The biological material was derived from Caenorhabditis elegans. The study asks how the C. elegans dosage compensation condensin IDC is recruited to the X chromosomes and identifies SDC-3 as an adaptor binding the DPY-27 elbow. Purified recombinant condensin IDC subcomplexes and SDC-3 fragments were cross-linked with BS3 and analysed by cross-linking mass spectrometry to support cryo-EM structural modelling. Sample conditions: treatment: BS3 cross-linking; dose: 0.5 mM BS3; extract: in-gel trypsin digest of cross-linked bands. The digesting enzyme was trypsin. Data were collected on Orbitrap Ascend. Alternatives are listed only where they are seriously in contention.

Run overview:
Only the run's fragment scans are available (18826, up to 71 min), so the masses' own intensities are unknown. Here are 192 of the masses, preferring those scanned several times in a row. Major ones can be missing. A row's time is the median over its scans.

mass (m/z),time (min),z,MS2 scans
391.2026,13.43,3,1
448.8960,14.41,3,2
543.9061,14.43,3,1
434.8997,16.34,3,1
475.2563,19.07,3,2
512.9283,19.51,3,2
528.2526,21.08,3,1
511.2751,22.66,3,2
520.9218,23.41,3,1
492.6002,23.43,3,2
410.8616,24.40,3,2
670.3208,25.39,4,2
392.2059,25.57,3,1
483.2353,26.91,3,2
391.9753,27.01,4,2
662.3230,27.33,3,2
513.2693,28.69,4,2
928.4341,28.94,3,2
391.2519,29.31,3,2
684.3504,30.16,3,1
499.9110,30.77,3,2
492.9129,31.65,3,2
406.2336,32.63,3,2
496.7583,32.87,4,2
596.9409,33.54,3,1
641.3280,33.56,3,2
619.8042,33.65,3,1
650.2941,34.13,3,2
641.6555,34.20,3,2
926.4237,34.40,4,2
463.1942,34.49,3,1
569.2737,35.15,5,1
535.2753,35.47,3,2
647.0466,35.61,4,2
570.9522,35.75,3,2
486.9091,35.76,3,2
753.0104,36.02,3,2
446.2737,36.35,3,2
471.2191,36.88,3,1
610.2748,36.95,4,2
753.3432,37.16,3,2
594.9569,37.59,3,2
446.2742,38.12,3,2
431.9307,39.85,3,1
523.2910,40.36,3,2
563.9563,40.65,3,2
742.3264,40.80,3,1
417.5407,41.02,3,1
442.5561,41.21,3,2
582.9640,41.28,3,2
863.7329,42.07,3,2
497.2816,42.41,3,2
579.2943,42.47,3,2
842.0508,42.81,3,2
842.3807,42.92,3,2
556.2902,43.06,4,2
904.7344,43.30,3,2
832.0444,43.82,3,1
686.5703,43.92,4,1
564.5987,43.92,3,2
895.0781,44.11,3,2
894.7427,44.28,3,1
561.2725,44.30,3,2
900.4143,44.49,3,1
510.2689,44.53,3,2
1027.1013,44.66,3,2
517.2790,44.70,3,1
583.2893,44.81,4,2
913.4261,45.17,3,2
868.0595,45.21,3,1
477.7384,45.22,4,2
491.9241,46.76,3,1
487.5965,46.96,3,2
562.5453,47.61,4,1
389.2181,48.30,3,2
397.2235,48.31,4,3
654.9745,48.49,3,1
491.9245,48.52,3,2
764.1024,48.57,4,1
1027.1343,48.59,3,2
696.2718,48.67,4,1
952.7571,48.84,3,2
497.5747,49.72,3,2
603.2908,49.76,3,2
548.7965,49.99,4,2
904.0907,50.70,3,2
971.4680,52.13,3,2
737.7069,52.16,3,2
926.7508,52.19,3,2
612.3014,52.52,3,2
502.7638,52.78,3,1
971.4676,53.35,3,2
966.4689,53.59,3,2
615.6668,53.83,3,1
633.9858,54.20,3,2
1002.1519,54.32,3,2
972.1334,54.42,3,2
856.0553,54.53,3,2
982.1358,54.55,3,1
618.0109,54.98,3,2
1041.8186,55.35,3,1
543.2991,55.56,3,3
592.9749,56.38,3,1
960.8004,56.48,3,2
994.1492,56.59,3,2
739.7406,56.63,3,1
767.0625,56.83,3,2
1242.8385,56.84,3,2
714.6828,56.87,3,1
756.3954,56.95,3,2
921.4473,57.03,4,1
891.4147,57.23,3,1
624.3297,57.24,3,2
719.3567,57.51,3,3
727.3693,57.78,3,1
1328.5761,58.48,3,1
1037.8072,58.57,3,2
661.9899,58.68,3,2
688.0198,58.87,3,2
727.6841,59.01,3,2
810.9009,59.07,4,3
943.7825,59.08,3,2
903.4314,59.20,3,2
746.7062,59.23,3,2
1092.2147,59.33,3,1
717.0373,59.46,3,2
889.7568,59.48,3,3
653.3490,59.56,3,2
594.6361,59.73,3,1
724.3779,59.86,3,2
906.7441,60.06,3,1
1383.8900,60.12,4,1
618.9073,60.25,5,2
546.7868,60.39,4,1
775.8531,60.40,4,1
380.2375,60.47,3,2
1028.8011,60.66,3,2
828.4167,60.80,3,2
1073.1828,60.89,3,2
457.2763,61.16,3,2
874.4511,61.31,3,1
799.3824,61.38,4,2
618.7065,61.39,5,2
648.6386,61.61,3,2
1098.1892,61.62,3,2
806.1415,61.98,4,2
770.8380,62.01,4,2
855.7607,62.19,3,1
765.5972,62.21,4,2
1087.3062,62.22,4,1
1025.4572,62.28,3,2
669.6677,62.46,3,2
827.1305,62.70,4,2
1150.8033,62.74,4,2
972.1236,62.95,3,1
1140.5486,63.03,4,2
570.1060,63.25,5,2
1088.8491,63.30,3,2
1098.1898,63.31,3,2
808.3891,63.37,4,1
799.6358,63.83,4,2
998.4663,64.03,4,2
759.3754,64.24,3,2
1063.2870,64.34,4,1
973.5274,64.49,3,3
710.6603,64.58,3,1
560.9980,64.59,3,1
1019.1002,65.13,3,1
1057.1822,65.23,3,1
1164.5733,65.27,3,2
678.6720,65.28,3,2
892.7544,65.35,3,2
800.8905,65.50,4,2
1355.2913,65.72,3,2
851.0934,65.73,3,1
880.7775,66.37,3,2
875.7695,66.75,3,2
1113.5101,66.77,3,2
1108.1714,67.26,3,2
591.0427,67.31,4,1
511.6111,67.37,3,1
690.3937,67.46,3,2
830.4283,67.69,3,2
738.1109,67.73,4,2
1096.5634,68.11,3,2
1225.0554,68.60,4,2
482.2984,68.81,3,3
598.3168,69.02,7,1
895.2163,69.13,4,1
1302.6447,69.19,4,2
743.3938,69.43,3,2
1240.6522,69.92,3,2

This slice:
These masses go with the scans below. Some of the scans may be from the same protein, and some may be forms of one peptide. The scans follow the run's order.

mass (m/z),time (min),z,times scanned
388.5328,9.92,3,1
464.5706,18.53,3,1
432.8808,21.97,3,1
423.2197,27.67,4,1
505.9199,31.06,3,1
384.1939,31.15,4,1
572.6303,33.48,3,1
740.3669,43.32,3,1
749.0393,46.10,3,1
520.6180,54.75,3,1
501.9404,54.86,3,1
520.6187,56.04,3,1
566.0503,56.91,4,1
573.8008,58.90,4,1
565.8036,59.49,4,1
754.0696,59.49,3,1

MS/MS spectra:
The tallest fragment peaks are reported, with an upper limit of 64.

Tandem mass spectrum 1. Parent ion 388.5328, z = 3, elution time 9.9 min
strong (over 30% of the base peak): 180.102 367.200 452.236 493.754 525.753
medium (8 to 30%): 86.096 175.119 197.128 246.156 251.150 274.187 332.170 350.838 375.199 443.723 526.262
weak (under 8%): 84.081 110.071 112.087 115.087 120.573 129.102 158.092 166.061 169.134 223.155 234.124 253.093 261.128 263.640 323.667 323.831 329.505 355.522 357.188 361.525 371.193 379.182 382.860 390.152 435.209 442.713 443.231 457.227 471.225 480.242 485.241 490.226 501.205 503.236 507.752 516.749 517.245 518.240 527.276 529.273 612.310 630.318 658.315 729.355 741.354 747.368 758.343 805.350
First choice: LM(ox)KERDEAR
Conf.: very strong
Protein: Chromosome condensation protein dpy-27 (dpy-27, P48996)
Peaks accounted for:
452.24  y(7)++
493.75  y(8)-CH4SO++
525.75  y(8)++
367.20  precursor-CH4SO+++
86.10  immonium L/I
246.16  y(2)+
197.13  b(2)-CH4SO+
175.12  y(1)+
350.84  y(8)+++
375.20  y(3)+
443.72  y(7)-NH3++
323.67  y(5)++
490.23  y(4)+
517.25  y(8)-NH3++
758.34  y(6)-NH3+
529.27  internal KERD
516.75  y(8)-H2O++
84.08  immonium K-NH3
158.09  y(1)-NH3+
379.18  y(6)-H2O++
261.13  b(2)+
382.86  precursor-NH3+++
443.23  y(7)-H2O++
112.09  immonium R-NH3
357.19  y(3)-H2O+

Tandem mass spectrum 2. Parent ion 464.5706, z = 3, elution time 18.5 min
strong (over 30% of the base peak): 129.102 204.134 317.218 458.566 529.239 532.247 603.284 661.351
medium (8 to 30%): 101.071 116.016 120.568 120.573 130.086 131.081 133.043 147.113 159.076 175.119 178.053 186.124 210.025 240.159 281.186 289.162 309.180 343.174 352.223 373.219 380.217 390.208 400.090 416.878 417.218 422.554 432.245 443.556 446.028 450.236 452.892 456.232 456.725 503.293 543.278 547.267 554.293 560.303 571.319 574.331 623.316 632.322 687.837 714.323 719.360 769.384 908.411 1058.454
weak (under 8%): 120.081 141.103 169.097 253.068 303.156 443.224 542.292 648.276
First choice: QGLK(cam)SC(cam)TQDLGK
Conf.: strong
Protein: Chromosome condensation protein dpy-27 (dpy-27, P48996)
Peaks accounted for:
458.57  precursor-H2O+++
204.13  y(2)+
317.22  y(3)+
661.35  y(6)+
129.10  y(1)-H2O+
529.24  b(9)-H2O++
432.25  y(4)+
560.30  y(5)+
186.12  y(2)-H2O+
543.28  y(5)-NH3+
147.11  y(1)+
571.32  b(5)+
554.29  b(5)-NH3+
632.32  y(11)++
908.41  y(8)+
130.09  y(1)-NH3+
623.32  y(11)-H2O++
714.32  b(6)-NH3+
547.27  y(9)++
133.04  immonium C(cam)
101.07  a(1)+
1058.45  b(9)-NH3+
542.29  y(5)-H2O+

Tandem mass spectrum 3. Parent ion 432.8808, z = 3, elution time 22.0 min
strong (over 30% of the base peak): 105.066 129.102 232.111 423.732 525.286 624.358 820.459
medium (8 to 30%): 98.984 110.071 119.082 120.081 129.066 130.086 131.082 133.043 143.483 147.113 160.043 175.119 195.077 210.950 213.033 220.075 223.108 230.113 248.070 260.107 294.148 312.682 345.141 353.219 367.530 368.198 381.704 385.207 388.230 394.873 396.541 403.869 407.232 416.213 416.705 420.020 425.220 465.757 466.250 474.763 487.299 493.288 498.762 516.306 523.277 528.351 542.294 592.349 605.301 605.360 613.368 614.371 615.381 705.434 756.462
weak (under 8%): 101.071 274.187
First choice: SC(cam)TQDLGKLM(ox)K
Conf.: very strong
Protein: Chromosome condensation protein dpy-27 (dpy-27, P48996)
Peaks accounted for:
525.29  y(9)++
820.46  y(7)+
129.10  y(1)-H2O+
248.07  b(2)+
592.35  y(5)+
147.11  y(1)+
353.22  y(6)++
756.46  y(7)-CH4SO+
345.14  internal TQD
466.25  y(8)-NH3++
705.43  y(6)+
493.29  y(9)-CH4SO++
528.35  y(5)-CH4SO+
465.76  y(8)-H2O++
220.08  a(2)+
605.30  y(10)++
130.09  y(1)-NH3+
407.23  y(3)+
474.76  y(8)++
133.04  immonium C(cam)
294.15  y(2)+
403.87  y(10)+++
101.07  immonium Q

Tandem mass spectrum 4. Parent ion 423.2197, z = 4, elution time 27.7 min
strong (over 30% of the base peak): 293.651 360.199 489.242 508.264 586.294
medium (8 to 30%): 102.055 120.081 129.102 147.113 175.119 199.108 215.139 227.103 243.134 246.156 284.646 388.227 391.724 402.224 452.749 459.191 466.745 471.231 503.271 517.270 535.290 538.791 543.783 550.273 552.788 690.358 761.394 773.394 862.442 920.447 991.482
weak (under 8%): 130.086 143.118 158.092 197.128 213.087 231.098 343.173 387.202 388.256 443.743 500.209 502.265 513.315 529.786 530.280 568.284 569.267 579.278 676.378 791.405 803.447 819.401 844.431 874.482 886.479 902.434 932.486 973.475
First choice: REKFEIETAPENAR
Conf.: very strong
Protein: Chromosome condensation protein dpy-27 (dpy-27, P48996)
Peaks accounted for:
293.65  y(5)++
586.29  y(5)+
489.24  y(4)+
360.20  y(3)+
508.26  b(8)-H2O++
175.12  y(1)+
471.23  y(4)-H2O+
517.27  b(8)++
552.79  b(9)++
284.65  y(5)-H2O++
543.78  b(9)-H2O++
120.08  immonium F
690.36  b(5)+
199.11  internal PE-CO
246.16  y(2)+
227.10  internal PE
102.06  immonium E
466.75  b(7)++
243.13  internal EI
402.22  b(6)++
215.14  internal EI-CO
343.17  y(3)-NH3+
569.27  y(5)-NH3+
158.09  y(1)-NH3+
932.49  b(7)+
568.28  y(5)-H2O+
213.09  internal ET-H2O
231.10  internal ET
803.45  b(6)+

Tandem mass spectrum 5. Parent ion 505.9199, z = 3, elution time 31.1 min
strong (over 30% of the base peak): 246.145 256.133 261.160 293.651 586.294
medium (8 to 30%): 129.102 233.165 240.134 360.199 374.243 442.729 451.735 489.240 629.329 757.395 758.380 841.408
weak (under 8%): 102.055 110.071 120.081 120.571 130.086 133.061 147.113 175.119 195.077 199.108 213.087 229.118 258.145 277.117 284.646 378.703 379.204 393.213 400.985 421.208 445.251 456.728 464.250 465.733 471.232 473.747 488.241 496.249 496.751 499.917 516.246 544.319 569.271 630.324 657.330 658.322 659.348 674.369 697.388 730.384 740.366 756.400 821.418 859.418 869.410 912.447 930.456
First choice: EKFEIE(-h2o)TAPENAR
Conf.: weak
Alternatives: EKFE(-h2o)IETAPENAR (very weak); EKFEIET(-h2o)APENAR (very weak)
The site of the modification is ambiguous.
Protein: Chromosome condensation protein dpy-27 (dpy-27, P48996)
Peaks accounted for (best match):
586.29  y(5)+
293.65  y(5)++
758.38  precursor++
489.24  y(4)+
360.20  y(3)+
629.33  b(5)-H2O+
841.41  b(7)-H2O+
240.13  b(2)-H2O+
516.25  b(4)-H2O+
499.92  precursor-H2O+++
213.09  internal E(-h2o)T
859.42  b(7)+
175.12  y(1)+
120.08  immonium F
912.45  b(8)-H2O+
657.33  y(6)+
277.12  internal FE
120.57  b(2)-H2O++
869.41  y(8)+
456.73  b(8)-H2O++
102.06  a(1)+
421.21  b(7)-H2O++
471.23  y(4)-H2O+
569.27  y(5)-NH3+
930.46  b(8)+
195.08  internal E(-h2o)T-H2O
284.65  y(5)-H2O++
258.15  b(2)+
740.37  b(6)-H2O+
465.73  b(8)++

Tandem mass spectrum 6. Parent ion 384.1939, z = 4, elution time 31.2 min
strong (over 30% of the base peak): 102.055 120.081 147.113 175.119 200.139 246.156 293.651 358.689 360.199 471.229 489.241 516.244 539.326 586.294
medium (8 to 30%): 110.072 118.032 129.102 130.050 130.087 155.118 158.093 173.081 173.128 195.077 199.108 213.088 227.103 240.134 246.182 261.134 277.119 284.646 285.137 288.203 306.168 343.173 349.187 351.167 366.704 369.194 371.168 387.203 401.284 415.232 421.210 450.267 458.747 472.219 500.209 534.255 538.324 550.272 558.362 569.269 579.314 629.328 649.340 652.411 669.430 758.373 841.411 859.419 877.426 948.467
Relative to scan 4, this peptide measures about 156.10 Da lighter. Shared peaks include scan 4's y(1)+, y(2)+, y(3)+, y(4)+, y(5)+ and y(5)++. Shifted by that mass: that scan's b(5)+ to 534.26 (b(4)+ here).
First choice: EKFEIETAPENAR
Conf.: very strong
Protein: Chromosome condensation protein dpy-27 (dpy-27, P48996)
Peaks accounted for:
360.20  y(3)+
293.65  y(5)++
586.29  y(5)+
175.12  y(1)+
489.24  y(4)+
471.23  y(4)-H2O+
120.08  immonium F
516.24  b(4)-H2O+
246.16  y(2)+
102.06  a(1)+
859.42  b(7)-H2O+
240.13  b(2)-H2O+
629.33  b(5)-H2O+
284.65  y(5)-H2O++
227.10  internal PE
343.17  y(3)-NH3+
387.20  b(3)-H2O+
199.11  internal PE-CO
158.09  y(1)-NH3+
758.37  y(7)+
569.27  y(5)-NH3+
948.47  b(8)+
472.22  y(4)-NH3+
534.26  b(4)+
285.14  y(5)-NH3++
277.12  internal FE
877.43  b(7)+

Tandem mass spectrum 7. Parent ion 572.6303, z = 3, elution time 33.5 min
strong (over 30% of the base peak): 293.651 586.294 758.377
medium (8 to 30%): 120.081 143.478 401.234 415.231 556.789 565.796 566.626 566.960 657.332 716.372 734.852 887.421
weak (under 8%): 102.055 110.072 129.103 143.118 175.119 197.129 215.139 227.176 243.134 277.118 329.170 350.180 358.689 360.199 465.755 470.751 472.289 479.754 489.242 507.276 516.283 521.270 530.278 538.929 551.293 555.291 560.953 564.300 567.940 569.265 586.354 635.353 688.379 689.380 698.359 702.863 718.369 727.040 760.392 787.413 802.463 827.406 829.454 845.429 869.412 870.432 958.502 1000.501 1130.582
Compared with scan 4, this peptide measures about 26.02 Da heavier. The peaks in common include that scan's y(1)+, y(3)+, y(4)+, y(5)+ and y(5)++. Moved by the same mass, divided by the ion's charge: that scan's b(5)+ to 716.37, b(6)+ to 829.45, b(6)++ to 415.23, b(7)+ to 958.50, b(7)++ to 479.75.
First choice: (+26)-REKFEIETAPENAR
Conf.: moderate
Protein: Chromosome condensation protein dpy-27 (dpy-27, P48996), if the peptide is right
Peaks accounted for:
586.29  y(5)+
758.38  y(7)+
293.65  y(5)++
657.33  y(6)+
887.42  y(8)+
566.96  precursor-H2O+++ 13C
566.63  precursor-H2O+++
556.79  b(9)-H2O++
716.37  b(5)+
415.23  b(6)++
565.80  b(9)++
120.08  immonium F
479.75  b(7)++
1130.58  b(9)+
243.13  internal EI
489.24  y(4)+
175.12  y(1)+
360.20  y(3)+
521.27  b(8)-H2O++
530.28  b(8)++
829.45  b(6)+
958.50  b(7)+
1000.50  y(9)+
358.69  b(5)++
215.14  internal EI-CO
869.41  y(8)-H2O+
569.27  y(5)-NH3+
329.17  y(6)++
470.75  b(7)-H2O++
277.12  internal FE
702.86  y(12)++
102.06  immonium E
698.36  b(5)-H2O+
688.38  a(5)+
350.18  b(5)-NH3++

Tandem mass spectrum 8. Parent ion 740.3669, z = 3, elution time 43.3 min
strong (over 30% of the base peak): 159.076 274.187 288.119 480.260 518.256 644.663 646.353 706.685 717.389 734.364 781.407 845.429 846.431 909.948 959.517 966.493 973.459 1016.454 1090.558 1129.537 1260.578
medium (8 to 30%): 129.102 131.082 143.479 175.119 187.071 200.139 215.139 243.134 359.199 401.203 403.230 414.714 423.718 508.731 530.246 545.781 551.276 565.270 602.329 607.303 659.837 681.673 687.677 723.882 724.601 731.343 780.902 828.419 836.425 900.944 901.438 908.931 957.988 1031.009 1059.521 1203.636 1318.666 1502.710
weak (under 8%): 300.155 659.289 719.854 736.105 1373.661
First choice: TGELEENKDIMLEAKDEVR
Conf.: very strong
Protein: Chromosome condensation protein dpy-27 (dpy-27, P48996)
Peaks accounted for:
846.43  y(7)+
909.95  y(15)++
288.12  b(3)+
717.39  y(6)+
274.19  y(2)+
959.52  y(8)+
966.49  y(16)++
1016.45  b(9)+
845.43  y(14)++
973.46  b(17)++
518.26  y(4)+
1129.54  b(10)+
1090.56  y(9)+
734.36  precursor-H2O+++
159.08  b(2)+
1260.58  b(11)+
644.66  y(16)+++
646.35  y(5)+
480.26  y(8)++
706.69  y(18)+++
403.23  y(3)+
359.20  y(6)++
1318.67  y(11)+
175.12  y(1)+
508.73  b(9)++
401.20  b(4)+
545.78  y(9)++
602.33  y(10)++
687.68  y(17)+++
1203.64  y(10)+
723.88  y(12)++
780.90  y(13)++
900.94  y(15)-H2O++
908.93  b(16)++
243.13  internal EL
423.72  y(7)++
1031.01  y(17)++
659.84  y(11)++
1502.71  b(13)+
414.71  y(7)-H2O++
836.43  y(14)-H2O++
187.07  internal GE
215.14  internal EL-CO
828.42  y(7)-H2O+
131.08  a(2)+
565.27  b(10)++
1059.52  y(18)++
530.25  b(5)+
200.14  internal AK
300.16  internal GEL
1373.66  b(12)+
659.29  b(6)+

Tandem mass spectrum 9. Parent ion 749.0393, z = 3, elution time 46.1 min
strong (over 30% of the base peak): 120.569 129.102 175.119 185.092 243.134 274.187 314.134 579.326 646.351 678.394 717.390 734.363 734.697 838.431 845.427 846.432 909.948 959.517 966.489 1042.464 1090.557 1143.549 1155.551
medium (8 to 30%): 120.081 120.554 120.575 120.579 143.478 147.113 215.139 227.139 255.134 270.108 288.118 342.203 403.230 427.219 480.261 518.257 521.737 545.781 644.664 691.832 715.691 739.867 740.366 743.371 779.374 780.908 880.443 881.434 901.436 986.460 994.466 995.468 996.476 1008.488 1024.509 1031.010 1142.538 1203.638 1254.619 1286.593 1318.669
Against scan 8, the neutral mass is about 26.02 Da heavier. Recurring here: that scan's y(10)+, y(11)+, y(13)++, y(14)++, y(15)++, y(16)++, y(16)+++ and y(17)++. Shifted by that mass, divided by the ion's charge: scan 8's b(2)+ to 185.09, b(3)+ to 314.13, b(4)+ to 427.22, b(9)+ to 1042.46, b(9)++ to 521.74.
First choice: (+26)-TGELEENKDIMLEAKDEVR
Conf.: moderate
Protein: Chromosome condensation protein dpy-27 (dpy-27, P48996), if the peptide is right
Peaks accounted for:
314.13  b(3)+
846.43  y(7)+
959.52  y(8)+
717.39  y(6)+
1155.55  b(10)+
274.19  y(2)+
909.95  y(15)++
966.49  y(16)++
646.35  y(5)+
1090.56  y(9)+
845.43  y(14)++
185.09  b(2)+
1042.46  b(9)+
243.13  internal EL
175.12  y(1)+
1286.59  b(11)+
986.46  b(17)++
644.66  y(16)+++
780.91  y(13)++
691.83  b(12)-NH3++
901.44  y(15)-NH3++
545.78  y(9)++
427.22  b(4)+
518.26  y(4)+
215.14  internal EL-CO
1318.67  y(11)+
403.23  y(3)+
480.26  y(8)++
521.74  b(9)++
1031.01  y(17)++
1203.64  y(10)+

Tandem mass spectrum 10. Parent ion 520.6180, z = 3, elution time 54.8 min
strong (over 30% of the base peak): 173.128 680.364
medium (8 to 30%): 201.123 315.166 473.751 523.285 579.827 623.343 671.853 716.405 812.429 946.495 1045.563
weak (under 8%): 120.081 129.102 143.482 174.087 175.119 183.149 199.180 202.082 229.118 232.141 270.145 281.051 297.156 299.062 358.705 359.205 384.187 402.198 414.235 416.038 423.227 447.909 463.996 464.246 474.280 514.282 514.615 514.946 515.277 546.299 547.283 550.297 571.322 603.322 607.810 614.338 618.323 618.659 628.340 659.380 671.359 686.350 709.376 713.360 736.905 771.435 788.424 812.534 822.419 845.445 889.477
First choice: SLNSIVTELENK(cam)R
Conf.: moderate
Protein: Chromosome condensation protein dpy-27 (dpy-27, P48996), if the peptide is right
Peaks accounted for:
680.36  y(11)++
173.13  a(2)+
523.29  y(8)++
946.50  y(7)+
201.12  b(2)+
623.34  y(10)++
671.85  y(11)-NH3++
1045.56  y(8)+
579.83  y(9)++
473.75  y(7)++
315.17  b(3)+
716.41  y(5)+
845.45  y(6)+
603.32  y(4)+
202.08  internal NS
671.36  y(11)-H2O++
297.16  b(3)-H2O+
515.28  b(5)+
414.24  internal NSIV
474.28  y(3)+
514.95  precursor-NH3+++
175.12  y(1)+
514.62  precursor-H2O+++
423.23  y(6)++
514.28  y(8)-H2O++
614.34  y(10)-H2O++
736.91  y(12)++
384.19  b(4)-H2O+
174.09  internal NS-CO
402.20  b(4)+
358.71  y(5)++

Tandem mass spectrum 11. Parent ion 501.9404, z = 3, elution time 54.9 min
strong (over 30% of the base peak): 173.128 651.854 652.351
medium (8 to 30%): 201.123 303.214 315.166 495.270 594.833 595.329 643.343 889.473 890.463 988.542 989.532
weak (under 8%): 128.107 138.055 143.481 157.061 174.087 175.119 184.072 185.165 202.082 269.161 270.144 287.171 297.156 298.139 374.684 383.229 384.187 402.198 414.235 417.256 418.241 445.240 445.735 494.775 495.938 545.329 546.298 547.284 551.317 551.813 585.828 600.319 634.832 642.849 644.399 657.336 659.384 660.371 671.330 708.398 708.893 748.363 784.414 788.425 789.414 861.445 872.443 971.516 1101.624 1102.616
First choice: SLNSIVTELEN(deam)KR
Conf.: strong
Protein: Chromosome condensation protein dpy-27 (dpy-27, P48996)
Peaks accounted for:
173.13  a(2)+
652.35  y(11)++
890.46  y(7)+
989.53  y(8)+
201.12  b(2)+
595.33  y(10)++
315.17  b(3)+
643.34  y(5)-NH3+
495.27  y(8)++
303.21  y(2)+
202.08  internal NS
297.16  b(3)-H2O+
551.81  y(9)++
789.41  y(6)+
660.37  y(5)+
175.12  y(1)+
174.09  internal NS-CO
445.74  y(7)++
1102.62  y(9)+
547.28  y(4)+
414.24  internal NSIV
298.14  b(3)-NH3+
384.19  b(4)-H2O+
287.17  a(3)+
708.89  y(12)++
495.94  precursor-H2O+++
971.52  y(8)-H2O+
872.44  y(7)-H2O+
418.24  y(3)+
184.07  internal NS-H2O
402.20  b(4)+

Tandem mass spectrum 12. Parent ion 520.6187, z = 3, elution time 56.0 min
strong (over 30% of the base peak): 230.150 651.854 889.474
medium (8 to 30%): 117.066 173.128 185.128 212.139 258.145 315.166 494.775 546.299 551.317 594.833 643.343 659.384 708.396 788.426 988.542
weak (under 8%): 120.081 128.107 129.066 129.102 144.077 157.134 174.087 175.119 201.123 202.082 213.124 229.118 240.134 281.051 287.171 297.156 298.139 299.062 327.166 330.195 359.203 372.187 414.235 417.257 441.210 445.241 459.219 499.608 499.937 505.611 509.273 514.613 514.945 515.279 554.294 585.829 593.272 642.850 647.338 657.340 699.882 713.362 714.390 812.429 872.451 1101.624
First choice: (cam)-SLNSIVTELENKR
Conf.: strong
Protein: Chromosome condensation protein dpy-27 (dpy-27, P48996)
Peaks accounted for:
651.85  y(11)++
230.15  a(2)+
889.47  y(7)+
988.54  y(8)+
594.83  y(10)++
643.34  y(11)-NH3++
494.78  y(8)++
315.17  internal LNS
659.38  y(5)+
708.40  y(12)++
117.07  a(1)+
551.32  y(9)++
788.43  y(6)+
258.15  b(2)+
546.30  y(4)+
173.13  internal SI-CO
201.12  internal SI
297.16  internal LNS-H2O
202.08  internal NS
445.24  y(7)++
642.85  y(11)-H2O++
175.12  y(1)+
417.26  y(3)+
1101.62  y(9)+
515.28  precursor-NH3+++ 13C
240.13  b(2)-H2O+
554.29  b(5)-H2O+
514.95  precursor-NH3+++
174.09  internal NS-CO
441.21  b(4)-H2O+
372.19  b(3)+
414.24  internal NSIV
459.22  b(4)+
514.61  precursor-H2O+++
330.20  y(5)++
872.45  y(7)-NH3+
699.88  y(12)-NH3++
585.83  y(10)-H2O++

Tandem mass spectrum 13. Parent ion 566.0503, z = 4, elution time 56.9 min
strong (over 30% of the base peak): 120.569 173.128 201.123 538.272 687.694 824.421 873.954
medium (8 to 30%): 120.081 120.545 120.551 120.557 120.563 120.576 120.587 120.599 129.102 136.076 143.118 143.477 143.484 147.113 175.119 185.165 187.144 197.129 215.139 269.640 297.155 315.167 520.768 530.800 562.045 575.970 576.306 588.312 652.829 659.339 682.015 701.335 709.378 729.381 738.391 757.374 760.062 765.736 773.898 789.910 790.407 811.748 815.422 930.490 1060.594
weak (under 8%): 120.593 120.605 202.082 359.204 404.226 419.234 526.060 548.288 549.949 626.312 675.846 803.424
Against scan 11, the neutral mass is about 757.37 Da heavier. Shared peaks include scan 11's b(2)+ and b(3)+. Shifted by that mass, divided by the ion's charge: scan 11's y(2)+ to 1060.59 (y(8)+ here), y(7)++ to 824.42 (y(13)++ here), y(8)++ to 873.95 (y(14)++ here), y(9)++ to 930.49 (y(15)++ here).
First choice: SLNSIVTELEN(deam)KRIDWQSK
Conf.: very strong
Protein: Chromosome condensation protein dpy-27 (dpy-27, P48996)
Peaks accounted for:
173.13  a(2)+
873.95  y(14)++
824.42  y(13)++
201.12  b(2)+
687.69  y(17)+++
129.10  y(1)-H2O+
315.17  b(3)+
530.80  y(8)++
588.31  y(9)++
773.90  y(12)++
709.38  y(11)++
930.49  y(15)++
1060.59  y(8)+
652.83  y(10)++
147.11  y(1)+
297.16  b(3)-H2O+
815.42  y(13)-H2O++
548.29  y(4)+
202.08  internal NS
549.95  y(13)+++

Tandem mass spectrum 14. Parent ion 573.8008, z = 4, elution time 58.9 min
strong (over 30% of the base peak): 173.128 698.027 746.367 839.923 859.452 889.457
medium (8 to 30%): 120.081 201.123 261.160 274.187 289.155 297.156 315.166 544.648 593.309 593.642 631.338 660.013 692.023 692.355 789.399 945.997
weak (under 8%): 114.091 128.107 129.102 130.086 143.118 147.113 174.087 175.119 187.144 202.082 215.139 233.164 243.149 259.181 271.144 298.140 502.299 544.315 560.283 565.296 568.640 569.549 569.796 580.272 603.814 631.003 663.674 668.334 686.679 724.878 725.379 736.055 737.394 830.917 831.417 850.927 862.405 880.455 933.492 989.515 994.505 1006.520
Relative to scan 13, this peptide measures about 31.00 Da heavier. Recurring here: scan 13's b(2)+, b(3)+ and y(1)+. Moved by the same mass, divided by the ion's charge: scan 13's y(9)++ to 603.81, y(10)++ to 668.33, y(11)++ to 724.88, y(12)++ to 789.40, y(13)++ to 839.92.
First choice: SLNSIVTELENKRIDW(diox)QSK
Conf.: strong
Protein: Chromosome condensation protein dpy-27 (dpy-27, P48996)
Peaks accounted for:
173.13  a(2)+
698.03  y(17)+++
889.46  y(14)++
839.92  y(13)++
201.12  b(2)+
660.01  y(16)+++
631.34  y(15)+++ 13C
315.17  b(3)+
789.40  y(12)++
593.64  y(14)+++ 13C
946.00  y(15)++
593.31  y(14)+++
297.16  b(3)-H2O+
202.08  internal NS
725.38  y(11)++ 13C
724.88  y(11)++
631.00  y(15)+++
174.09  internal NS-CO
668.33  y(10)++
831.42  y(13)-NH3++
830.92  y(13)-H2O++
569.80  precursor-NH3++++ 13C
129.10  y(1)-H2O+
569.55  precursor-NH3++++
580.27  y(4)+
880.46  y(14)-H2O++
560.28  y(13)+++
147.11  y(1)+
130.09  y(1)-NH3+
989.52  y(16)++
603.81  y(9)++
298.14  b(3)-NH3+

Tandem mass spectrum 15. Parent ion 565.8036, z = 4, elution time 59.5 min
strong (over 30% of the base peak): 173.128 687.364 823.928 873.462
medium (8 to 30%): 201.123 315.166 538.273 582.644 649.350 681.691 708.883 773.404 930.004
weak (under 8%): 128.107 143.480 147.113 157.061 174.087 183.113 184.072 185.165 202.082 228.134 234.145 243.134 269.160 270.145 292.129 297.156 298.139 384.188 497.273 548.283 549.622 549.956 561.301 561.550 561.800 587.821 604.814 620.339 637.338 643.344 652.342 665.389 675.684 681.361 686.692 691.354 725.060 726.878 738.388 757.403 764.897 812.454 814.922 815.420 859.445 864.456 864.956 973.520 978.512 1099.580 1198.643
Compared with scan 13, this peptide measures about 0.99 Da lighter. The peaks in common include that scan's b(2)+, b(3)+, y(1)+ and y(4)+. Shifted by that mass, divided by the ion's charge: that scan's y(9)++ to 587.82, y(10)++ to 652.34, y(11)++ to 708.88, y(12)++ to 773.40, y(13)++ to 823.93.
First choice: SLNSIVTELENKRIDWQSK
Conf.: very strong
Protein: Chromosome condensation protein dpy-27 (dpy-27, P48996)
Peaks accounted for:
173.13  a(2)+
687.36  y(17)+++
873.46  y(14)++
823.93  y(13)++
201.12  b(2)+
649.35  y(16)+++
315.17  b(3)+
930.00  y(15)++
773.40  y(12)++
708.88  y(11)++
582.64  y(14)+++
202.08  internal NS
297.16  b(3)-H2O+
620.34  y(15)+++
548.28  y(4)+
174.09  internal NS-CO
652.34  y(10)++
864.96  y(14)-NH3++
549.96  y(13)+++ 13C
561.55  precursor-NH3++++
973.52  y(16)++
549.62  y(13)+++
561.80  precursor-NH3++++ 13C
815.42  y(13)-NH3++
234.15  y(2)+
587.82  y(9)++
864.46  y(14)-H2O++
184.07  internal NS-H2O
814.92  y(13)-H2O++
298.14  b(3)-NH3+
243.13  internal EL
725.06  y(18)+++
764.90  y(12)-NH3++
147.11  y(1)+
384.19  b(4)-H2O+
497.27  b(5)-H2O+
228.13  internal LN
561.30  precursor-H2O++++
183.11  b(2)-H2O+

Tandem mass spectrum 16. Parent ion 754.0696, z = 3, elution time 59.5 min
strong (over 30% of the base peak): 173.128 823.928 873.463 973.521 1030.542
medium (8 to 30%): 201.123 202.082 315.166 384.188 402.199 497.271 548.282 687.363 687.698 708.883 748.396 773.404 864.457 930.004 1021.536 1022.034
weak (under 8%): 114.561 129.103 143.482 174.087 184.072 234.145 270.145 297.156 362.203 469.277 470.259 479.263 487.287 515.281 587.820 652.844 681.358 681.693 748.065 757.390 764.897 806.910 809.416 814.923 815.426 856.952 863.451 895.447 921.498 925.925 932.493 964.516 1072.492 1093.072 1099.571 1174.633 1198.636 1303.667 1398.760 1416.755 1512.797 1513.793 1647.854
The same neutral mass as scan 15, at another charge and at about the same time. Recurring here: scan 15's y(9)++, y(11)++, y(12)++, y(13)++, y(14)++, y(15)++, y(16)++ and y(17)+++.
First choice: SLNSIVTELENKRIDWQSK
Conf.: very strong
Protein: Chromosome condensation protein dpy-27 (dpy-27, P48996)
Peaks accounted for:
873.46  y(14)++
173.13  a(2)+
1030.54  y(17)++
823.93  y(13)++
973.52  y(16)++
930.00  y(15)++
201.12  b(2)+
687.70  y(17)+++ 13C
384.19  b(4)-H2O+
1022.03  y(17)-NH3++
687.36  y(17)+++
548.28  y(4)+
748.40  precursor-NH3+++
402.20  b(4)+
315.17  b(3)+
773.40  y(12)++
202.08  internal NS
497.27  b(5)-H2O+
708.88  y(11)++
1021.54  y(17)-H2O++
864.46  y(14)-H2O++
297.16  b(3)-H2O+
748.07  precursor-H2O+++
234.15  y(2)+
515.28  b(5)+
1303.67  y(10)+
129.10  y(1)-H2O+
184.07  internal NS-H2O
964.52  y(16)-H2O++
487.29  a(5)+
921.50  y(15)-NH3++
815.43  y(13)-H2O++ 13C
932.49  y(7)+
174.09  internal NS-CO
1416.76  y(11)+
1398.76  y(11)-H2O+
764.90  y(12)-NH3++
1174.63  y(9)+
362.20  y(3)+
814.92  y(13)-H2O++
587.82  y(9)++

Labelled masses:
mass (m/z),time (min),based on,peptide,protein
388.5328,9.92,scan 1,LM(ox)KERDEAR,dpy-27
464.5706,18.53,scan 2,QGLK(cam)SC(cam)TQDLGK,dpy-27
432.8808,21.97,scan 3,SC(cam)TQDLGKLM(ox)K,dpy-27
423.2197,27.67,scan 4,REKFEIETAPENAR,dpy-27
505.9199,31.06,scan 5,EKFEIE(-h2o)TAPENAR (site uncertain),dpy-27
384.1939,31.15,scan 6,EKFEIETAPENAR,dpy-27
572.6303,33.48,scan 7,(+26)-REKFEIETAPENAR (uncertain),"dpy-27, if the peptide is right"
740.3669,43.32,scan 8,TGELEENKDIMLEAKDEVR,dpy-27
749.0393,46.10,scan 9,(+26)-TGELEENKDIMLEAKDEVR (uncertain),"dpy-27, if the peptide is right"
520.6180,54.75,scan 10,SLNSIVTELENK(cam)R (uncertain),"dpy-27, if the peptide is right"
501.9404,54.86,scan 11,SLNSIVTELEN(deam)KR,dpy-27
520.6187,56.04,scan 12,(cam)-SLNSIVTELENKR,dpy-27
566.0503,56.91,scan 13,SLNSIVTELEN(deam)KRIDWQSK,dpy-27
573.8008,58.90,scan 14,SLNSIVTELENKRIDW(diox)QSK,dpy-27
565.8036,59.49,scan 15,SLNSIVTELENKRIDWQSK,dpy-27
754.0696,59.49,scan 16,SLNSIVTELENKRIDWQSK,dpy-27

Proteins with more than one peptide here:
- Scans 1, 2, 3, 4, 5, 6, 8, 11, 12, 13, 14, 15 and 16: 8 peptides of Chromosome condensation protein dpy-27 (dpy-27, P48996). These scans cover residues 354-372, 380-398 and 411-445 of its 1469 residues. Scans 7, 9 and 10 may belong here too.